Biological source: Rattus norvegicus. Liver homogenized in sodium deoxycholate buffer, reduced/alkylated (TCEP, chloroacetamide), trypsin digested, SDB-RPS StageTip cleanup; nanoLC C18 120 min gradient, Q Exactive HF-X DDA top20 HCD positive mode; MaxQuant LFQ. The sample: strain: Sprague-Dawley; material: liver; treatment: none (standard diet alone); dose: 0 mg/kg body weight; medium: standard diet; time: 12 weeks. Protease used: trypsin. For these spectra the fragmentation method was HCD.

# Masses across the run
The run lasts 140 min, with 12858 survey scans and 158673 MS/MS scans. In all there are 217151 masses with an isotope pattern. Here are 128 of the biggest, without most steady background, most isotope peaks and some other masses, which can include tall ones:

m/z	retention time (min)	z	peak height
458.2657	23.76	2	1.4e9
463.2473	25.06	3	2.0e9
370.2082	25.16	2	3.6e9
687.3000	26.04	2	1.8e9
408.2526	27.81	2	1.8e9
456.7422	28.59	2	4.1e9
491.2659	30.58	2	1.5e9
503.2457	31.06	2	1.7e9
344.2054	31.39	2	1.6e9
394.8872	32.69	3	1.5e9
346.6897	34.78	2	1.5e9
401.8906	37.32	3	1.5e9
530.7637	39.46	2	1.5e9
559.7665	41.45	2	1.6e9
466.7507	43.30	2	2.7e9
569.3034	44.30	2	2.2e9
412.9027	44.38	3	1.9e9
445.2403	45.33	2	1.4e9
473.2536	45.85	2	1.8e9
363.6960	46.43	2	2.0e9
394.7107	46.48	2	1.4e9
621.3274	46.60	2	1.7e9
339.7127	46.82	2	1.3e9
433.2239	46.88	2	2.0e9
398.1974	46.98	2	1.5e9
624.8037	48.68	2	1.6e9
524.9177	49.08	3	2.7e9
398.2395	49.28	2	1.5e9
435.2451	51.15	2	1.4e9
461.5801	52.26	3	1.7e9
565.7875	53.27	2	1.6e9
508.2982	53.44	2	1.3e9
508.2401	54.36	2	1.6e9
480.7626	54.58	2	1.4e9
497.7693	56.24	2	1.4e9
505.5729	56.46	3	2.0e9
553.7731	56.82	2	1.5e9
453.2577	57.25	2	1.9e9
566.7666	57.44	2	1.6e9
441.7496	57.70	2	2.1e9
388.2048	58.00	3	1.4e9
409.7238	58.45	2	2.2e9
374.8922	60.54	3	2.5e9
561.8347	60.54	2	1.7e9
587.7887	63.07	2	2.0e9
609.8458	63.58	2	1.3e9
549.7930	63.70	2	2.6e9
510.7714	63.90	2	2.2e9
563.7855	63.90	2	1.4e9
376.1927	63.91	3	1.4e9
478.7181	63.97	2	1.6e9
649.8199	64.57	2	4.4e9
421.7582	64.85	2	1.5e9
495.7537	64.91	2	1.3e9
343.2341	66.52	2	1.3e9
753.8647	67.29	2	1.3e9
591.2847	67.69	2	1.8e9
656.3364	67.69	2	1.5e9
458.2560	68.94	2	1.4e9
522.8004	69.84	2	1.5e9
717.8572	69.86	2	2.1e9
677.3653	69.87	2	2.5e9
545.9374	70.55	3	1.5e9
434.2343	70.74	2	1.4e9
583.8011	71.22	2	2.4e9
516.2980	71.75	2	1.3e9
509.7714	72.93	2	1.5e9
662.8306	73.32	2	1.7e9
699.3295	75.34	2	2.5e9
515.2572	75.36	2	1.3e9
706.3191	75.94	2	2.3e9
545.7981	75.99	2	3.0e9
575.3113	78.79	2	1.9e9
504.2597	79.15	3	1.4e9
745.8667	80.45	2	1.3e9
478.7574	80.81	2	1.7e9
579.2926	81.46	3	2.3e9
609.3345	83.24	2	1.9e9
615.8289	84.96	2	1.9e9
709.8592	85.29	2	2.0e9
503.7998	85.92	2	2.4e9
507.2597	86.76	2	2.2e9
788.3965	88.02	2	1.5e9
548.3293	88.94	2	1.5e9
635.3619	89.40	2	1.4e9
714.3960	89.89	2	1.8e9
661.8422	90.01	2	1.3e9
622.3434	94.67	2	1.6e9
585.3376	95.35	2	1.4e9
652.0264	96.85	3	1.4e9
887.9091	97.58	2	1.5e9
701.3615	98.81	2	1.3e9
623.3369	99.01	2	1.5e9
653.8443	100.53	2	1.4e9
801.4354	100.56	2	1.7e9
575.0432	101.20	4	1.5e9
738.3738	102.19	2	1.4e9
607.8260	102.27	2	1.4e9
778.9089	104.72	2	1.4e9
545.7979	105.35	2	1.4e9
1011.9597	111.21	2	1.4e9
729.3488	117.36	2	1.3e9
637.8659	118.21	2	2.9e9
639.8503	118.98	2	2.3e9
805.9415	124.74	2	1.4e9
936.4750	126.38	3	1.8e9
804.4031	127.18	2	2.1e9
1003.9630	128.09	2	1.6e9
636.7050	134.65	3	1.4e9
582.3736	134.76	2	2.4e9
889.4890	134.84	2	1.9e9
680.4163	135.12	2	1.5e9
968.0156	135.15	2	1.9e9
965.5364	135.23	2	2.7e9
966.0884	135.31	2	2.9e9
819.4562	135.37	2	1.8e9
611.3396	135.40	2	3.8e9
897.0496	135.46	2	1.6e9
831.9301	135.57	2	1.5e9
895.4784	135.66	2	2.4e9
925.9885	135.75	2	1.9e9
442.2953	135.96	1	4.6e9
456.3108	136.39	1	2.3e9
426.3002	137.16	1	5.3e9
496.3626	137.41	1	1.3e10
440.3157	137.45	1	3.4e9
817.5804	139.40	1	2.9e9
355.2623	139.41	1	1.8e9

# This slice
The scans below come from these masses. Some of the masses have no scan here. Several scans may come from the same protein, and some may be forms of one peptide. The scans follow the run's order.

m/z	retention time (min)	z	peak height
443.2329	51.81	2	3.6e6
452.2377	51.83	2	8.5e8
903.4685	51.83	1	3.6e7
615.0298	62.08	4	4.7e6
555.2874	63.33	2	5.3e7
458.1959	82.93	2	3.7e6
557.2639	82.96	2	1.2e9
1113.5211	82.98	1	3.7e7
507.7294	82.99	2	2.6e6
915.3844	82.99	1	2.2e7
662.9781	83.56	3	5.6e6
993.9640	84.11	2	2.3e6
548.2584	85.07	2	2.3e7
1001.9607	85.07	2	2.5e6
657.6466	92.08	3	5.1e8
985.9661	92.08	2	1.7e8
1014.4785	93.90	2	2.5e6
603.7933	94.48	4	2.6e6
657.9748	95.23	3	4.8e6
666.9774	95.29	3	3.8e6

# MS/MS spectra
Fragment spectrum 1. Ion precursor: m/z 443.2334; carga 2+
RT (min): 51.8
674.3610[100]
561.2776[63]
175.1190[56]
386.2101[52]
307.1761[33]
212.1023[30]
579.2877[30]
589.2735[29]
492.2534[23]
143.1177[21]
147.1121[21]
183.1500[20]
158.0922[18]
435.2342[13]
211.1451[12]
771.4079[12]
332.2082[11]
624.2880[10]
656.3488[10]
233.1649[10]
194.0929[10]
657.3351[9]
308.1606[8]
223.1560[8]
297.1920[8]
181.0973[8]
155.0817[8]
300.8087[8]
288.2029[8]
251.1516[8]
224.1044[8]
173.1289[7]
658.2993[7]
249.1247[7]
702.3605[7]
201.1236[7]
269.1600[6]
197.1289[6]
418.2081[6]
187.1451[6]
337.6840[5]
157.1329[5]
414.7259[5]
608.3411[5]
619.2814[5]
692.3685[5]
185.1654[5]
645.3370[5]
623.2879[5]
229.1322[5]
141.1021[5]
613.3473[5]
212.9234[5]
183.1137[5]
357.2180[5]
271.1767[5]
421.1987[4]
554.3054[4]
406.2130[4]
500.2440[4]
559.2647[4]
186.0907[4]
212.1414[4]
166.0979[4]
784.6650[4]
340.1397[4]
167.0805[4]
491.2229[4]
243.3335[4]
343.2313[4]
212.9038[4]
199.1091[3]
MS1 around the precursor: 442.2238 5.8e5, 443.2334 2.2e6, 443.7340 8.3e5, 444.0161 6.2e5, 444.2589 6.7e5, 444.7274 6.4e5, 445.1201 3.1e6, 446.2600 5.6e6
Sequence: GGPLS[-18.0106]GPYR - 0.90
From: Carbonic anhydrase 3 (Ca3, P14141)
Matched peaks: y1 at 175.1190, y3 at 435.2342, y4 at 492.2534, y5 at 561.2776, y6 at 674.3610, y6²⁺ at 337.6840, y7 at 771.4079, y7²⁺ at 386.2101, b3 at 212.1023, y1-NH3 at 158.0922, y3-NH3 at 418.2081, y6-H2O at 656.3488, y6-NH3 at 657.3351, b3-H2O at 194.0929, b4-H2O at 307.1761, int(GP) at 155.0817, int(LS[-18.0106]) at 183.1137, int(PL-CO) at 183.1500, int(PL) at 211.1451, int(S[-18.0106]GP) at 224.1044

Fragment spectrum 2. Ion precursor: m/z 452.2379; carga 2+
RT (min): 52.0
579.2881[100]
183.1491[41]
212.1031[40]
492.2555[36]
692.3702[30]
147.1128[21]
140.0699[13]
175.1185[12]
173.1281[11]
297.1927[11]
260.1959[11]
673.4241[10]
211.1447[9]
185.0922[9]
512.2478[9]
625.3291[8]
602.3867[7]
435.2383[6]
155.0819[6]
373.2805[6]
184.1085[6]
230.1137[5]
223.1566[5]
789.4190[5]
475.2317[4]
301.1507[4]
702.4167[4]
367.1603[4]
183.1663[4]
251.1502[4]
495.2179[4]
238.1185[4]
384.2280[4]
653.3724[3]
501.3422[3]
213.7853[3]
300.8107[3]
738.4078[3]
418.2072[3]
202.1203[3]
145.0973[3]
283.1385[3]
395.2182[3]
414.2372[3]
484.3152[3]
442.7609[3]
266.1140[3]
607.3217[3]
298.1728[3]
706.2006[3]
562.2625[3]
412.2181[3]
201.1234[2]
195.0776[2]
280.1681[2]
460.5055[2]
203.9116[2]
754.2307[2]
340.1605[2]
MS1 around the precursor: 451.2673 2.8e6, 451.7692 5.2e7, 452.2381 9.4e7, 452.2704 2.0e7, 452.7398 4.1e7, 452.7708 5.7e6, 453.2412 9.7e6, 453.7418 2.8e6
Relative to scan 1, the neutral mass is about 18.01 Da heavier. Recurring here: scan 1's b3, y1, y3 and y4. Shifted by that mass, divided by the ion's charge: that scan's y5 to 579.2881, y6 to 692.3702, y7 to 789.4190, y7²⁺ to 395.2182.
Sequence: GGPLSGPYR - 0.99
From: Carbonic anhydrase 3 (Ca3, P14141)
Matched peaks: y1 at 175.1185, y3 at 435.2383, y4 at 492.2555, y5 at 579.2881, y6 at 692.3702, y7 at 789.4190, y7²⁺ at 395.2182, b3 at 212.1031, b5 at 412.2181, y3-NH3 at 418.2072, y4-NH3 at 475.2317, y4-NH3²⁺ at 238.1185, y5-NH3 at 562.2625, a3 at 184.1085, int(GP) at 155.0819, int(LS-CO) at 173.1281, int(PL-CO) at 183.1491, int(LS) at 201.1234, int(PL) at 211.1447, int(PLS) at 298.1728

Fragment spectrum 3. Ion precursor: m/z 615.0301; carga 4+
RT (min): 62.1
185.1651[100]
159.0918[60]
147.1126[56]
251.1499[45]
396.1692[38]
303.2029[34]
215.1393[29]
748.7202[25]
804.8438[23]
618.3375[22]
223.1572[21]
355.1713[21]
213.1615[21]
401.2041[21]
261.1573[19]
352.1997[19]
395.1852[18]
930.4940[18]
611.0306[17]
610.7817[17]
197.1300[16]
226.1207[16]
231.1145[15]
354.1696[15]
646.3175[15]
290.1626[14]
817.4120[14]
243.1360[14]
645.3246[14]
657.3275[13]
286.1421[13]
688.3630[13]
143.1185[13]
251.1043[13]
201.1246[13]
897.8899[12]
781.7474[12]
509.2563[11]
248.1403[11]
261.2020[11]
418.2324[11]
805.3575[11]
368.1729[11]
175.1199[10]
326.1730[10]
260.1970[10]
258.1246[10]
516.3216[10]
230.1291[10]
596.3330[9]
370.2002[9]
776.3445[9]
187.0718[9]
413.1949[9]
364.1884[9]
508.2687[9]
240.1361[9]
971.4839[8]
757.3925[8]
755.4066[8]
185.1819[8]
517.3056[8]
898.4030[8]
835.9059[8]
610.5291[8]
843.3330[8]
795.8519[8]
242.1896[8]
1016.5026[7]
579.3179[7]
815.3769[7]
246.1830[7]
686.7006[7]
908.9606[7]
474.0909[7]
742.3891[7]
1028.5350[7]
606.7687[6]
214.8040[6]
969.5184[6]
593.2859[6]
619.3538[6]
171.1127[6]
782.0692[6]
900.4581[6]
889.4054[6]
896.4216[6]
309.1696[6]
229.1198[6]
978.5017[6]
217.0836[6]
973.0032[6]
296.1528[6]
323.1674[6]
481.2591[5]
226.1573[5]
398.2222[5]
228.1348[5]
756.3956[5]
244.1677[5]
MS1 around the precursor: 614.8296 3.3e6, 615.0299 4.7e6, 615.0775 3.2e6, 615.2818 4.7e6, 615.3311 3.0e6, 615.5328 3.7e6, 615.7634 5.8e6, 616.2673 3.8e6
Sequence: QFHLHWGSSD[-18.0106]DHGSEHTVDGVK - 0.35; or QFHLHWGSSDD[-18.0106]HGSEHTVDGVK - 0.35; or QFHLHWGS[-18.0106]SDDHGSEHTVDGVK - 0.10; or QFHLHWGSS[-18.0106]DDHGSEHTVDGVK - 0.10; or something else - 0.10
From: Carbonic anhydrase 3 (Ca3, P14141)
Matched peaks (first sequence): y1 at 147.1126, y2 at 246.1830, y3 at 303.2029, y4 at 418.2324, y5 at 517.3056, y6 at 618.3375, y7 at 755.4066, y9 at 971.4839, y15²⁺ at 776.3445, y16²⁺ at 804.8438, y17²⁺ at 897.8899, b3 at 413.1949, y4-NH3 at 401.2041, y16-H2O²⁺ at 795.8519, b2-H2O at 258.1246, b3-H2O at 395.1852, b3-NH3 at 396.1692, b4-H2O at 508.2687, b4-NH3 at 509.2563, b5-H2O at 645.3246, b5-NH3 at 646.3175, b5-H2O²⁺ at 323.1674, b7-NH3 at 889.4054, b15-NH3²⁺ at 843.3330, a2 at 248.1403, precursor-H2O⁴⁺ at 610.5291, precursor-NH3⁴⁺ at 610.7817, int(FHL) at 398.2222, imm(W) at 159.0918, precursor-NH3⁴⁺ M+1 at 611.0306

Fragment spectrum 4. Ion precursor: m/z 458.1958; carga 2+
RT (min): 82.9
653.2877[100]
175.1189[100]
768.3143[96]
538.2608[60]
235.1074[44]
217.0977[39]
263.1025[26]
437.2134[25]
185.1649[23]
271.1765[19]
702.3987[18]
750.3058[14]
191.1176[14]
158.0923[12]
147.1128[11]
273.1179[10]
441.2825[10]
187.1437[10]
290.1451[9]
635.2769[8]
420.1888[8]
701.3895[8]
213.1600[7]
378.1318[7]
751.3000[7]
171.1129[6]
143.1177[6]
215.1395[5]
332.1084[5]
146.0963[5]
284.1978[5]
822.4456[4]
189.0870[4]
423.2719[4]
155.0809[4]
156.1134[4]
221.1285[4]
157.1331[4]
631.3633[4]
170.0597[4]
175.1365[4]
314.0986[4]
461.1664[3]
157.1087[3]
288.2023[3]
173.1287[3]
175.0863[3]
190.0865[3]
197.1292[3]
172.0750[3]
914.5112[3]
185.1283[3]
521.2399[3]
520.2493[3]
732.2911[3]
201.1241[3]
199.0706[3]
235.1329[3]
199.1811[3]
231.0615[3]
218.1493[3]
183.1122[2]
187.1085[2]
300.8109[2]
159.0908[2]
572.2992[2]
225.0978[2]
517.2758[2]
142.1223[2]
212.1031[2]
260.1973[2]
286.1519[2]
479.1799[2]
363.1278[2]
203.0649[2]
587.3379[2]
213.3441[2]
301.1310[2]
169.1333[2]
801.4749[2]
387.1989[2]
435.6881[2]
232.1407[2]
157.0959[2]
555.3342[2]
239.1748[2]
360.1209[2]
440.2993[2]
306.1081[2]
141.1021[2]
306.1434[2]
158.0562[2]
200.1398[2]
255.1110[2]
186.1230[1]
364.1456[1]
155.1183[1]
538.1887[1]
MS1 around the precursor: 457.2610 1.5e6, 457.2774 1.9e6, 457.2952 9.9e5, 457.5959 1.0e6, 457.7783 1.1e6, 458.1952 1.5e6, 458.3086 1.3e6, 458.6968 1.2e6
Sequence: FDDTFDR - 0.99
From: Carbonic anhydrase 3 (Ca3, P14141)
Matched peaks: y1 at 175.1189, y2 at 290.1451, y3 at 437.2134, y4 at 538.2608, y5 at 653.2877, y6 at 768.3143, b2 at 263.1025, b3 at 378.1318, b4 at 479.1799, y1-H2O at 157.1087, y1-NH3 at 158.0923, y2-NH3 at 273.1179, y3-NH3 at 420.1888, y4-H2O at 520.2493, y4-NH3 at 521.2399, y5-H2O at 635.2769, y6-H2O at 750.3058, b3-H2O at 360.1209, b4-H2O at 461.1664, a2 at 235.1074, int(DD-CO) at 203.0649, int(DD) at 231.0615, int(DDT-H2O) at 314.0986, int(DDT) at 332.1084

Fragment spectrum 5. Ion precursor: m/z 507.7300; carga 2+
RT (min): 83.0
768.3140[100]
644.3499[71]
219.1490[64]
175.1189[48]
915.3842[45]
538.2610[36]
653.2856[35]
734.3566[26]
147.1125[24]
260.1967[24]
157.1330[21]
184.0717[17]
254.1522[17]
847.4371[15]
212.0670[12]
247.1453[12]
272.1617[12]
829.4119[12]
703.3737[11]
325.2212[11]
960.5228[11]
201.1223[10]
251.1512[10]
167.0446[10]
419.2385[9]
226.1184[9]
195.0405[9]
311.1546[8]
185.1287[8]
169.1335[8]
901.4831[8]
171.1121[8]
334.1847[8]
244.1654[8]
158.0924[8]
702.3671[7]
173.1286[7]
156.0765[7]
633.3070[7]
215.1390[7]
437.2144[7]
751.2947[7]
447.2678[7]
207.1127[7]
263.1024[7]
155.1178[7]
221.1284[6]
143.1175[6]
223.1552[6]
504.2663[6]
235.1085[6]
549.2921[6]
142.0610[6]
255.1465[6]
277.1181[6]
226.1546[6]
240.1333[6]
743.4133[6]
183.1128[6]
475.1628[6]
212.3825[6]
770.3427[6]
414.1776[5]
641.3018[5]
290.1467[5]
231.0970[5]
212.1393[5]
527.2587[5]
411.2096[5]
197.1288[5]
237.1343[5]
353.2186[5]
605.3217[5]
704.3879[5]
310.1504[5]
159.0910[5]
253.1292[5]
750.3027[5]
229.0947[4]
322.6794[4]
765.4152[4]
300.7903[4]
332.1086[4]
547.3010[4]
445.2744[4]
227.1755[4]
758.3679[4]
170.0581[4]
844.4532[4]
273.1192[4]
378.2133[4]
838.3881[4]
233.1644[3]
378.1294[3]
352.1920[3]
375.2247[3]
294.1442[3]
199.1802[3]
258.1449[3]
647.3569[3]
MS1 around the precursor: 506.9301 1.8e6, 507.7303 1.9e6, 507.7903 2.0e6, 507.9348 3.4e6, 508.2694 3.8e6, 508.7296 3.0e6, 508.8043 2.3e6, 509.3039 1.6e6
Relative to scan 4, the neutral mass is about 99.07 Da heavier. Recurring here: that scan's y1, y2, y3, y4, y5 and y6.
Sequence: VFDDTFDR - 0.99
From: Carbonic anhydrase 3 (Ca3, P14141)
Matched peaks: y1 at 175.1189, y2 at 290.1467, y3 at 437.2144, y4 at 538.2610, y5 at 653.2856, y6 at 768.3140, y7 at 915.3842, b2 at 247.1453, y1-NH3 at 158.0924, y2-NH3 at 273.1192, y6-H2O at 750.3027, y6-NH3 at 751.2947, a2 at 219.1490, int(DDT) at 332.1086, int(FDD) at 378.1294

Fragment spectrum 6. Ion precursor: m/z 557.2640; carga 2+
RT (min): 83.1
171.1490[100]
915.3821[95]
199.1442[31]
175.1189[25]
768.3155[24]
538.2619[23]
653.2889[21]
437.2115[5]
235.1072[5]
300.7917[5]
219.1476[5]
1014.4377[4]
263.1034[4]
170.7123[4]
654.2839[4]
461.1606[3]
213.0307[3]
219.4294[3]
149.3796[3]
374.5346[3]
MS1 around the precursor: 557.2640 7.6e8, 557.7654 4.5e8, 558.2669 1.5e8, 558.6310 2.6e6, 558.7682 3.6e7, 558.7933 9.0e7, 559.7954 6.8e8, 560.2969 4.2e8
Against scan 5, this peptide measures about 99.07 Da heavier. The two peak together, so the shorter may have broken off the longer in the ion source. Recurring here: that scan's y1, y3, y4, y5, y6 and y7.
Sequence: VVFDDTFDR - 0.99
From: Carbonic anhydrase 3 (Ca3, P14141)
Matched peaks: y1 at 175.1189, y3 at 437.2115, y4 at 538.2619, y5 at 653.2889, y6 at 768.3155, y7 at 915.3821, b2 at 199.1442, a2 at 171.1490, int(FD-CO) at 235.1072, int(FD) at 263.1034

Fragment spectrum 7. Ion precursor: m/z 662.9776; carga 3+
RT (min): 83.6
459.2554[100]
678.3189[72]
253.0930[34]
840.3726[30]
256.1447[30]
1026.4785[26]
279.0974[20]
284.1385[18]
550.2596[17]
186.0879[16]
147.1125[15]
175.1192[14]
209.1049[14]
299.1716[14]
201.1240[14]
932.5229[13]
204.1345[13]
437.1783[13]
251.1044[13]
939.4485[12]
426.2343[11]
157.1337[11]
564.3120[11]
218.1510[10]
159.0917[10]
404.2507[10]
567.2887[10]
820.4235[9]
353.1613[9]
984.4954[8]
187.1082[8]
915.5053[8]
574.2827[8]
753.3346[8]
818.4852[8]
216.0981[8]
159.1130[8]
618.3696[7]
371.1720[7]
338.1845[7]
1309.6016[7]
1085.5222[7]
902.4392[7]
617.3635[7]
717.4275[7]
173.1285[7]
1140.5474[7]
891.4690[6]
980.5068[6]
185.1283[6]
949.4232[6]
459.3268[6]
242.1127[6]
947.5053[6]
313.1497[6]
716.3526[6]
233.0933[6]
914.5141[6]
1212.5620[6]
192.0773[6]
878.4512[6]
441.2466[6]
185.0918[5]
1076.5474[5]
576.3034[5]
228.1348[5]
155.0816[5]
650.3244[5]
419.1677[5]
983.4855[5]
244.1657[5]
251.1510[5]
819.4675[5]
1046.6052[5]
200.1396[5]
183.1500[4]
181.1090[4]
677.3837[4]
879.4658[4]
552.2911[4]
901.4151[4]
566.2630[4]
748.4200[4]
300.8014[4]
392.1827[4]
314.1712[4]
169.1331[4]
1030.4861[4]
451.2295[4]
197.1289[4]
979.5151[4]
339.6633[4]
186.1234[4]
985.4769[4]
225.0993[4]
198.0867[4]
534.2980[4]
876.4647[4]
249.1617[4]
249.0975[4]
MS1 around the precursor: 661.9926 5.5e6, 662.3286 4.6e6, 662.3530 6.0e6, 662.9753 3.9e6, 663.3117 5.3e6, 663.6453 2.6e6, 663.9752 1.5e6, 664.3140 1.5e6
Sequence: no reliable match

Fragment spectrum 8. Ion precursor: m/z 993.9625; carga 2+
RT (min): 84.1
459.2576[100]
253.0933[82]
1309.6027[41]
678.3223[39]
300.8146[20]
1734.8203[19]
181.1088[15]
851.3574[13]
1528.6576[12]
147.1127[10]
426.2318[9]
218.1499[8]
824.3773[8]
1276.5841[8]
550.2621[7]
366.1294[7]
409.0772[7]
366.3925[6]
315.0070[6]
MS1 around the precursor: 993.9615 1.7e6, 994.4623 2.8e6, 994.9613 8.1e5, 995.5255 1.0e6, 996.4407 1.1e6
Sequence: HDPSLQPW[+15.9949]SVSYDPGSAK - 0.35; or HDPSLQP[+15.9949]WSVSYDPGSAK - 0.05; or something else - 0.60
From: Carbonic anhydrase 3 (Ca3, P14141), if the peptide is right
Matched peaks (first sequence): y1 at 147.1127, y2 at 218.1499, y5 at 459.2576, y8 at 824.3773, y12 at 1309.6027, y16 at 1734.8203, b2 at 253.0933, b5 at 550.2621, b6 at 678.3223, b13 at 1528.6576, int(SYD) at 366.1294, int(PSLQ) at 426.2318

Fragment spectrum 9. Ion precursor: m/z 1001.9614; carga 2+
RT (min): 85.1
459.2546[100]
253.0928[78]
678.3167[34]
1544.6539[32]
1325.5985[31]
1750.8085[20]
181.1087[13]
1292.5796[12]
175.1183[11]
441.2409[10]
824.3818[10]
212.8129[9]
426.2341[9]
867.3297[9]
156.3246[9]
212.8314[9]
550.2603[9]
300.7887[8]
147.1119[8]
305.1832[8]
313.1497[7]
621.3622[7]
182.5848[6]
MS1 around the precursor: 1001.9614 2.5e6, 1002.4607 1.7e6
Sequence: HDPSLQPW[+31.9898]SVSYDPGSAK - 0.35; or something else - 0.65
From: Carbonic anhydrase 3 (Ca3, P14141), if the peptide is right
Matched peaks: y1 at 147.1119, y3 at 305.1832, y5 at 459.2546, y8 at 824.3818, y12 at 1325.5985, y16 at 1750.8085, b2 at 253.0928, b5 at 550.2603, b6 at 678.3167, b13 at 1544.6539, y5-H2O at 441.2409, int(PGSA) at 313.1497, int(PSLQ) at 426.2341

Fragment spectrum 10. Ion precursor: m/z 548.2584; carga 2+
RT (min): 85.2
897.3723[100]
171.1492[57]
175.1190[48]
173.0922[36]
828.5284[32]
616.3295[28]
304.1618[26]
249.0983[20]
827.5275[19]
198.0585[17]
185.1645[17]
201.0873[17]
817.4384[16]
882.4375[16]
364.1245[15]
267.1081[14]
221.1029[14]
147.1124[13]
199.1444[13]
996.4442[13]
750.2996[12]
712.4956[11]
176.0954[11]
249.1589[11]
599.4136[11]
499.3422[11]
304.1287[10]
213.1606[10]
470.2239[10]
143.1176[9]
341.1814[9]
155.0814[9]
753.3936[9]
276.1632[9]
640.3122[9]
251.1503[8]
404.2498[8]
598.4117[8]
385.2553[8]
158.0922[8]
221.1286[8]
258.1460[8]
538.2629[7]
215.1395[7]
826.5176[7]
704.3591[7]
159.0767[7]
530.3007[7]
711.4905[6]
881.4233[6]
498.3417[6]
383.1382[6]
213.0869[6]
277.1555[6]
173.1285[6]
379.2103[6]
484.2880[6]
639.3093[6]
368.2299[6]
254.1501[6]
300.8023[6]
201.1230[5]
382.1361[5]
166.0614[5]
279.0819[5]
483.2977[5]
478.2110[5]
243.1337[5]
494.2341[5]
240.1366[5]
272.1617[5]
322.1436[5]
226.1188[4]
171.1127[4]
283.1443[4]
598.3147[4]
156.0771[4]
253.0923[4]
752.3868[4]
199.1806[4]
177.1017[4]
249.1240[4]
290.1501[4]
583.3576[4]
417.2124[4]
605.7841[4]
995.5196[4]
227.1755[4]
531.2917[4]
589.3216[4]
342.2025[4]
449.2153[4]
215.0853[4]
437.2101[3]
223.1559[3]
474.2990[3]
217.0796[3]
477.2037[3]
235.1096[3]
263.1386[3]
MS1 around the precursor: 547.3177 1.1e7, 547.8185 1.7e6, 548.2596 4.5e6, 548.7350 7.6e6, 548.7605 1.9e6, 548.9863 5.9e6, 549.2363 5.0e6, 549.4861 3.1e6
Sequence: VVFDD[-18.0106]TFDR - 0.45; or VVFD[-18.0106]DTFDR - 0.45
From: Carbonic anhydrase 3 (Ca3, P14141)
Matched peaks (first sequence): y1 at 175.1190, y2 at 290.1501, y3 at 437.2101, y4 at 538.2629, y6 at 750.2996, y7 at 897.3723, y8 at 996.4442, b2 at 199.1444, y1-NH3 at 158.0922, a2 at 171.1492

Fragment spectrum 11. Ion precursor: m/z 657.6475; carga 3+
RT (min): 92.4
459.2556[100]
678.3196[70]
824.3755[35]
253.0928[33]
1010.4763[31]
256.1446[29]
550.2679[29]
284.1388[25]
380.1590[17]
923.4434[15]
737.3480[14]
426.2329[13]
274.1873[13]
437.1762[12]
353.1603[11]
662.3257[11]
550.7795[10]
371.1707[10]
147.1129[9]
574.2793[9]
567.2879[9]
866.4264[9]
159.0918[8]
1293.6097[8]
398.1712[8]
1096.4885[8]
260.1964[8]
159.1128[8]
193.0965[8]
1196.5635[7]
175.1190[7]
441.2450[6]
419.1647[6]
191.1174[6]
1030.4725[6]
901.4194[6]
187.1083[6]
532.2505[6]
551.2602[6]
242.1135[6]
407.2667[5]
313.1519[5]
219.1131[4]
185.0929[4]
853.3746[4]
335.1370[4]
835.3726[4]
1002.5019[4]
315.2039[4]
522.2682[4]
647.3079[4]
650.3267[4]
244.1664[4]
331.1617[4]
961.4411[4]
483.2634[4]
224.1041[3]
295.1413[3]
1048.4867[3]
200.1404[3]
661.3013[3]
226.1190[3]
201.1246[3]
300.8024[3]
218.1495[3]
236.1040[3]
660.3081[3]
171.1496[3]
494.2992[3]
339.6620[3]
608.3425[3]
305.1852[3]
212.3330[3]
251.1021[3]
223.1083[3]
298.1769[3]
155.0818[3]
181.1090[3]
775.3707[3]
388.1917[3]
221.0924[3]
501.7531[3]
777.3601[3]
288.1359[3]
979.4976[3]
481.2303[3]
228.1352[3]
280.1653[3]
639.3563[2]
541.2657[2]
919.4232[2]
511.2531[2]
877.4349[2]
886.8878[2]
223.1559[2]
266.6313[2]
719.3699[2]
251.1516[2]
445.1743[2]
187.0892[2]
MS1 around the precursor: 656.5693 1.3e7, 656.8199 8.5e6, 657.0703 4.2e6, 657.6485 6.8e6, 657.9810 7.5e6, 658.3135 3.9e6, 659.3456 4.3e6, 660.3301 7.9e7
Sequence: HDPSLQPWSVSYDPGSAK - 0.99
From: Carbonic anhydrase 3 (Ca3, P14141)
Matched peaks: y1 at 147.1129, y2 at 218.1495, y3 at 305.1852, y5 at 459.2556, y6 at 574.2793, y7 at 737.3480, y8 at 824.3755, y9 at 923.4434, y10 at 1010.4763, y11 at 1196.5635, y12 at 1293.6097, y12²⁺ at 647.3079, y15³⁺ at 541.2657, b2 at 253.0928, b4 at 437.1762, b5 at 550.2679, b6 at 678.3196, b6²⁺ at 339.6620, b7 at 775.3707, b7²⁺ at 388.1917, b8 at 961.4411, b8²⁺ at 481.2303, b9 at 1048.4867, y2-H2O at 200.1404, y2-NH3 at 201.1246, y5-H2O at 441.2450, b4-H2O at 419.1647, b5-H2O at 532.2505, b5-H2O²⁺ at 266.6313, b6-H2O at 660.3081, b6-NH3 at 661.3013, b9-H2O at 1030.4725, a5 at 522.2682, a6 at 650.3267, int(PG) at 155.0818, int(SV-CO) at 159.1128, int(PS) at 185.0929, int(SV) at 187.1083, int(SY-CO) at 223.1083, int(PGS-H2O) at 224.1041, int(QP) at 226.1190, int(PGS) at 242.1135, int(SY) at 251.1021, int(PW-CO) at 256.1446, int(PSL-H2O) at 280.1653, int(PW) at 284.1388, int(PSL) at 298.1769, int(PGSA) at 313.1519, int(PWS-H2O) at 353.1603, int(PWS) at 371.1707, int(PSLQ) at 426.2329, imm(W) at 159.0918

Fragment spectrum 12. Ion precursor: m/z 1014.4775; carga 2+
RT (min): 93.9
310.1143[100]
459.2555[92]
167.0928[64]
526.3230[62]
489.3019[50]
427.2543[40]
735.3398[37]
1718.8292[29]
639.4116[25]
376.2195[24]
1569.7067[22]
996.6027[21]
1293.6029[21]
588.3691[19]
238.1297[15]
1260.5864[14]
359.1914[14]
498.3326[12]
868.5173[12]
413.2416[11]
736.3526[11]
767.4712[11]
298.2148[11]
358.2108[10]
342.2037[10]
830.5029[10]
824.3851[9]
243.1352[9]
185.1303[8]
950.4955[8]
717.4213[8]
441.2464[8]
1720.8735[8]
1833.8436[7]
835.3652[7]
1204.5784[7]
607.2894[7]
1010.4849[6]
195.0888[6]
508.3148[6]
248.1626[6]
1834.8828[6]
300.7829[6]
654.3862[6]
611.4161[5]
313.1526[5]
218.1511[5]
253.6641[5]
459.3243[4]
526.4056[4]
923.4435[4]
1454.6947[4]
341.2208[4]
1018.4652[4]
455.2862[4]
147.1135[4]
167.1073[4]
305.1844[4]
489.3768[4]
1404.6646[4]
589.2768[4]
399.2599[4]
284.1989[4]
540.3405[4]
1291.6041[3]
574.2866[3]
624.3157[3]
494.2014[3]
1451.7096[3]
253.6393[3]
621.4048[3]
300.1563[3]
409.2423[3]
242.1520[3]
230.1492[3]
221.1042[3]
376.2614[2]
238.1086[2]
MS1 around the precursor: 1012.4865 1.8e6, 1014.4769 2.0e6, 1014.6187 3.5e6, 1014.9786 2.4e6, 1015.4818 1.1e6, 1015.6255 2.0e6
Against scan 11, this peptide measures about 57.02 Da heavier. Recurring here: that scan's y2, y3, y5, y6, y8, y9, y10 and y12. Shifted by that mass: that scan's b2 to 310.1143, b4 to 494.2014, b5 to 607.2894, b6 to 735.3398, b8 to 1018.4652.
Sequence: H[+57.0215]DPSLQPWSVSYDPGSAK - 0.70; or [+57.0215]-HDPSLQPWSVSYDPGSAK - 0.20
From: Carbonic anhydrase 3 (Ca3, P14141)
Matched peaks (first sequence): y1 at 147.1135, y2 at 218.1511, y3 at 305.1844, y5 at 459.2555, y6 at 574.2866, y8 at 824.3851, y9 at 923.4435, y10 at 1010.4849, y12 at 1293.6029, y16 at 1718.8292, y17 at 1833.8436, b2 at 310.1143, b4 at 494.2014, b5 at 607.2894, b6 at 735.3398, b8 at 1018.4652, b10 at 1204.5784, b11 at 1291.6041, b12 at 1454.6947, b13 at 1569.7067, y5-H2O at 441.2464, y13-NH3 at 1404.6646, b5-H2O at 589.2768, a1 at 167.0928, int(LQ) at 242.1520, int(PGSA) at 313.1526

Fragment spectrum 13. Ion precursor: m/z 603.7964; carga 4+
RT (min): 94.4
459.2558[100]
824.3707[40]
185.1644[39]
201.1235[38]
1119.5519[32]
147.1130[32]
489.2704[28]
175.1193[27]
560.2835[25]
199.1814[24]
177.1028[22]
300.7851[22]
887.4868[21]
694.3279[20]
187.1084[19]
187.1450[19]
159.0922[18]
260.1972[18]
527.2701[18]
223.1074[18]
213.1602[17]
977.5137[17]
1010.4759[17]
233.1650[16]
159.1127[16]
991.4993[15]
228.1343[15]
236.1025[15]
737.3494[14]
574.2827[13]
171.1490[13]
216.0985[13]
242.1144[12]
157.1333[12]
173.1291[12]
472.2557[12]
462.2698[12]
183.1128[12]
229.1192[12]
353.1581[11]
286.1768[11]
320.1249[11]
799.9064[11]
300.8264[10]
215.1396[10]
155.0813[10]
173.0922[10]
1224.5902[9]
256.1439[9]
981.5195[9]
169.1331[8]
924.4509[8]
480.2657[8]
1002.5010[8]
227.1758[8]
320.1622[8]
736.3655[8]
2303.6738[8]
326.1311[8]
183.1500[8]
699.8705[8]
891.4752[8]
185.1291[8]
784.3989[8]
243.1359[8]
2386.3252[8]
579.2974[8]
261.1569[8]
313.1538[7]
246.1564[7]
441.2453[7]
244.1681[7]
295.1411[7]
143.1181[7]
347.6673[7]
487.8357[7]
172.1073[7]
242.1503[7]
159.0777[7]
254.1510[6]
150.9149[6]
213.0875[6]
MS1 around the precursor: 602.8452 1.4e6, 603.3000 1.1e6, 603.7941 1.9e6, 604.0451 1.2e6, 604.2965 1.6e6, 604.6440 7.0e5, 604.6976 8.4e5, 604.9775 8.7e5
Relative to scan 11, the neutral mass is about 441.24 Da heavier. The peaks in common include that scan's y1, y5, y6, y7, y8 and y10. Moved by the same mass, divided by the ion's charge: scan 11's b2 to 694.3279 (b5 here), b5 to 991.4993 (b8 here), b6 to 1119.5519 (b9 here), b6²⁺ to 560.2835 (b9²⁺ here).
Sequence: DIRH[+57.0215]DPSLQPWSVSYDPGSAK - 0.65; or [+57.0215]-DIRHDPSLQPWSVSYDPGSAK - 0.05; or something else - 0.30
From: Carbonic anhydrase 3 (Ca3, P14141), if the peptide is right
Matched peaks (first sequence): y1 at 147.1130, y5 at 459.2558, y6 at 574.2827, y7 at 737.3494, y8 at 824.3707, y10 at 1010.4759, b2 at 229.1192, b4 at 579.2974, b5 at 694.3279, b5²⁺ at 347.6673, b8 at 991.4993, b9 at 1119.5519, b9²⁺ at 560.2835, y4-NH3²⁺ at 173.0922, y5-H2O at 441.2453, b12-H2O²⁺ at 736.3655, a2 at 201.1235, int(GSA) at 216.0985, int(PGS) at 242.1144, int(PGSA) at 313.1538, imm(W) at 159.0922

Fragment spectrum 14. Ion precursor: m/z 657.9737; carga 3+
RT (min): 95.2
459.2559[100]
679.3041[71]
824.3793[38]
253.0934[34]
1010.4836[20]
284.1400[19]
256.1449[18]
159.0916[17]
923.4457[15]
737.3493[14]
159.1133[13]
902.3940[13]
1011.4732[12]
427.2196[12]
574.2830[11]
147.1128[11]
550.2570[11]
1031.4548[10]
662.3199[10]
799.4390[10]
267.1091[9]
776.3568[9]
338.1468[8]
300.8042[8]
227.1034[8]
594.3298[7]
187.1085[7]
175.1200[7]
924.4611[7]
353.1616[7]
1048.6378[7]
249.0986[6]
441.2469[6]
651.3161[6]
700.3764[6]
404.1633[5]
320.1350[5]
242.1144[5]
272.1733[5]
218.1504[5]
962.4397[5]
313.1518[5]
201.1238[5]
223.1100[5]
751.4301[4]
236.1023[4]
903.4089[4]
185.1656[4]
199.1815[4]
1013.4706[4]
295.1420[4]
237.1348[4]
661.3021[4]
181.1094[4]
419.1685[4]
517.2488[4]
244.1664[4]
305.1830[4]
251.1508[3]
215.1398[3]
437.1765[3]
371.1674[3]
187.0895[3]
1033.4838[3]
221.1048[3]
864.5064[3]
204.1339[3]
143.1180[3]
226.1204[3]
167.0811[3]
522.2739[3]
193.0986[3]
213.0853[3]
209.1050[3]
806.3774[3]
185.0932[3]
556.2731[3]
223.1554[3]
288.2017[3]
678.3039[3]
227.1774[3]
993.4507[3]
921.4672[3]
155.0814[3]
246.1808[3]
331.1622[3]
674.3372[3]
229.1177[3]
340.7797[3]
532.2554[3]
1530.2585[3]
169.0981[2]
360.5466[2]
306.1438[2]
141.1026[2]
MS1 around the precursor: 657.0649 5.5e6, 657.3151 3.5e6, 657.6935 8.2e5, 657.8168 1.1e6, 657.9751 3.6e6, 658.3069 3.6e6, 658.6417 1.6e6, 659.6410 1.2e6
Compared with scan 11, this peptide measures about 0.98 Da heavier. The peaks in common include scan 11's y2, y3, y5, y6, y7, y8, y9 and y10. Shifted by that mass: that scan's b6 to 679.3041, b7 to 776.3568, b8 to 962.4397.
Sequence: HDPSLQ[+0.9840]PWSVSYDPGSAK - 0.99
From: Carbonic anhydrase 3 (Ca3, P14141)
Matched peaks: y1 at 147.1128, y2 at 218.1504, y3 at 305.1830, y5 at 459.2559, y6 at 574.2830, y7 at 737.3493, y8 at 824.3793, y9 at 923.4457, y10 at 1010.4836, b2 at 253.0934, b4 at 437.1765, b5 at 550.2570, b6 at 679.3041, b7 at 776.3568, b8 at 962.4397, y2-NH3 at 201.1238, y5-H2O at 441.2469, y6-H2O at 556.2731, y10-NH3 at 993.4507, b4-H2O at 419.1685, b5-H2O at 532.2554, b9-H2O at 1031.4548, int(PG) at 155.0814, int(SV-CO) at 159.1133, int(PS-H2O) at 167.0811, int(SV-H2O) at 169.0981, int(PS) at 185.0932, int(SV) at 187.1085, int(DP) at 213.0853, int(Q[+0.9840]P) at 227.1034, int(PGS) at 242.1144, int(PW-CO) at 256.1449, int(PW) at 284.1400, int(PGSA) at 313.1518, int(PSLQ[+0.9840]) at 427.2196, imm(W) at 159.0916

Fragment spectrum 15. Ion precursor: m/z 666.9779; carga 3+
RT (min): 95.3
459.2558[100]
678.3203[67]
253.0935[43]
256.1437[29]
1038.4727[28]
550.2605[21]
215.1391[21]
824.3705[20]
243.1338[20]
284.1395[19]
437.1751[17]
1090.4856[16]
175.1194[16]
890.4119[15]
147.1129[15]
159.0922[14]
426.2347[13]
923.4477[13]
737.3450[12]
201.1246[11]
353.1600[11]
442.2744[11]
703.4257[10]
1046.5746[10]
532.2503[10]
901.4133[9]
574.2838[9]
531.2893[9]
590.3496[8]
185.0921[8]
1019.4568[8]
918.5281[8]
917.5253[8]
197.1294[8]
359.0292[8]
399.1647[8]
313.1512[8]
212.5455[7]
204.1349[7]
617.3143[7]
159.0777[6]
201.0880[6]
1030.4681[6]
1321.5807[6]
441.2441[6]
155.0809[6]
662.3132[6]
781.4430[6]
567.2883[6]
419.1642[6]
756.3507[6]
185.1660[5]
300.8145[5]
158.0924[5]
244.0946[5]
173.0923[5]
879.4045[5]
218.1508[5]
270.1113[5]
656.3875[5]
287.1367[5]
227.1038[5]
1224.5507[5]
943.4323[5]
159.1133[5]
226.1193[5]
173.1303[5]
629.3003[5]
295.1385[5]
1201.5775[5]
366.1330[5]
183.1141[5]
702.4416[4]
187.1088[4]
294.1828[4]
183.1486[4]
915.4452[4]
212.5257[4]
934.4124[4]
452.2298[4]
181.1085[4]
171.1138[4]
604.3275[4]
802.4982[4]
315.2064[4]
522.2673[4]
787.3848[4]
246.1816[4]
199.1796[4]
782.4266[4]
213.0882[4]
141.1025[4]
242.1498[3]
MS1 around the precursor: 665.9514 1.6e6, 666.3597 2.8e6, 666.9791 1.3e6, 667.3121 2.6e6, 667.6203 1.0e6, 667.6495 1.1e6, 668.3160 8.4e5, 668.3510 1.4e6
Against scan 11, the neutral mass is about 27.99 Da heavier. Recurring here: that scan's b6, y1, y2, y5, y6, y7, y8 and y9. Shifted by that mass: scan 11's y10 to 1038.4727, y11 to 1224.5507.
Sequence: HDPSLQPWS[+27.9949]VSYDPGSAK - 0.90
From: Carbonic anhydrase 3 (Ca3, P14141)
Matched peaks: y1 at 147.1129, y2 at 218.1508, y5 at 459.2558, y6 at 574.2838, y7 at 737.3450, y8 at 824.3705, y9 at 923.4477, y10 at 1038.4727, y11 at 1224.5507, b2 at 253.0935, b4 at 437.1751, b5 at 550.2605, b6 at 678.3203, y2-NH3 at 201.1246, y4-NH3²⁺ at 173.0923, y5-H2O at 441.2441, b4-H2O at 419.1642, b5-H2O at 532.2503, b8-H2O at 943.4323, a5 at 522.2673, int(PG) at 155.0809, int(SA) at 159.0777, int(VS-CO) at 159.1133, int(PS) at 185.0921, int(VS) at 187.1088, int(DP) at 213.0882, int(QP) at 226.1193, int(LQ) at 242.1498, int(PW-CO) at 256.1437, int(PW) at 284.1395, int(PGSA) at 313.1512, int(PWS[+27.9949]) at 399.1647, int(PSLQ) at 426.2347, imm(W) at 159.0922

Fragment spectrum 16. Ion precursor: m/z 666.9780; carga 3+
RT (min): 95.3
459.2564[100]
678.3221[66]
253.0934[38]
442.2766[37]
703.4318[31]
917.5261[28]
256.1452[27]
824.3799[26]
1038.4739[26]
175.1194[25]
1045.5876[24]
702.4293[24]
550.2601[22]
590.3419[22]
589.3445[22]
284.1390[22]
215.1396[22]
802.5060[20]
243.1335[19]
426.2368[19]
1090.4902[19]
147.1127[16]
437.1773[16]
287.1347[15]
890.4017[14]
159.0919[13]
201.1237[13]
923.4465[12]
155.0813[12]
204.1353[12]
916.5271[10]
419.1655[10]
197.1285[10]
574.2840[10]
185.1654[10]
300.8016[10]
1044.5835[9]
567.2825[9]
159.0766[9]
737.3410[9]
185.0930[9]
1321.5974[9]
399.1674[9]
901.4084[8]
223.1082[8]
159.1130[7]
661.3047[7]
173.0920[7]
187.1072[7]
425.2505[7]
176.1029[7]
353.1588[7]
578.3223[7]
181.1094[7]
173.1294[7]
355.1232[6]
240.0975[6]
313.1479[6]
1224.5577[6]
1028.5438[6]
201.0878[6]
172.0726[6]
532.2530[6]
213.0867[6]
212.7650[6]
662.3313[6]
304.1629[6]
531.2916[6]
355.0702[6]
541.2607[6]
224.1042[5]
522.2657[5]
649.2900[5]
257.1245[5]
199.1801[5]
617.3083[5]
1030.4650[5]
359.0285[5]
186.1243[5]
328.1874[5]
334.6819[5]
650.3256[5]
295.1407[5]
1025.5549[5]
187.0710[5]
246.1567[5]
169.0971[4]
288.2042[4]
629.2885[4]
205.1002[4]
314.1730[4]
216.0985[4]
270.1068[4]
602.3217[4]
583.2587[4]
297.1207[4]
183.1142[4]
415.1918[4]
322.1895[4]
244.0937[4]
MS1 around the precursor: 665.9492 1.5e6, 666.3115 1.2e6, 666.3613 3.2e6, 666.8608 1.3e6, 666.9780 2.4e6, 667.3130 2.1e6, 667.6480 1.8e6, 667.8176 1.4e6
The same precursor as scan 15 and at about the same time. Shared peaks include that scan's y1, y5, y6, y7, y8, y9, y10 and y11.
Sequence: HDPSLQPWS[+27.9949]VSYDPGSAK - 0.90
From: Carbonic anhydrase 3 (Ca3, P14141)
Matched peaks: y1 at 147.1127, y5 at 459.2564, y6 at 574.2840, y7 at 737.3410, y8 at 824.3799, y9 at 923.4465, y10 at 1038.4739, y11 at 1224.5577, y12 at 1321.5974, y12²⁺ at 661.3047, b2 at 253.0934, b4 at 437.1773, b5 at 550.2601, b6 at 678.3221, y2-NH3 at 201.1237, y4-NH3²⁺ at 173.0920, b4-H2O at 419.1655, b5-H2O at 532.2530, a5 at 522.2657, a6 at 650.3256, int(GSA) at 216.0985, int(DPG) at 270.1068, int(PGSA) at 313.1479, int(PWS[+27.9949]) at 399.1674, int(PSLQ) at 426.2368, imm(W) at 159.0919

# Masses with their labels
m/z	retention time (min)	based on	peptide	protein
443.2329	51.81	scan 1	GGPLS[-18.0106]GPYR	Ca3
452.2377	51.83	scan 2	GGPLSGPYR	Ca3
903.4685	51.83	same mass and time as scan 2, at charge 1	GGPLSGPYR	Ca3
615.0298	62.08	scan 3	QFHLHWGSSD[-18.0106]DHGSEHTVDGVK (site uncertain)	Ca3
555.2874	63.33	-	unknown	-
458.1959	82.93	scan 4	FDDTFDR	Ca3
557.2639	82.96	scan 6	VVFDDTFDR	Ca3
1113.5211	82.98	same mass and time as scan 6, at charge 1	VVFDDTFDR	Ca3
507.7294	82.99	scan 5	VFDDTFDR	Ca3
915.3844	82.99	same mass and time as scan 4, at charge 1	FDDTFDR	Ca3
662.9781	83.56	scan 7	unknown	-
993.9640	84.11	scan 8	HDPSLQPW[+15.9949]SVSYDPGSAK (only a guess)	Ca3, if the peptide is right
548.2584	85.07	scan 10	VVFDD[-18.0106]TFDR (site uncertain)	Ca3
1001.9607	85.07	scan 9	HDPSLQPW[+31.9898]SVSYDPGSAK (only a guess)	Ca3, if the peptide is right
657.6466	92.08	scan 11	HDPSLQPWSVSYDPGSAK	Ca3
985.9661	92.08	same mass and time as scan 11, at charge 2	HDPSLQPWSVSYDPGSAK	Ca3
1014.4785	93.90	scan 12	H[+57.0215]DPSLQPWSVSYDPGSAK (site uncertain)	Ca3
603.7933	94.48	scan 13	DIRH[+57.0215]DPSLQPWSVSYDPGSAK (uncertain)	Ca3, if the peptide is right
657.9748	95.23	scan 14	HDPSLQ[+0.9840]PWSVSYDPGSAK	Ca3
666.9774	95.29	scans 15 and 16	HDPSLQPWS[+27.9949]VSYDPGSAK	Ca3

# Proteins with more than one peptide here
- Scans 1, 2, 3, 4, 5, 6, 10, 11, 12, 14, 15 and 16: 6 peptides of Carbonic anhydrase 3 (Ca3, P14141). These scans cover residues 40-57, 68-76, 81-89 and 92-113 of its 260 residues. Scans 8, 9 and 13 may belong here too.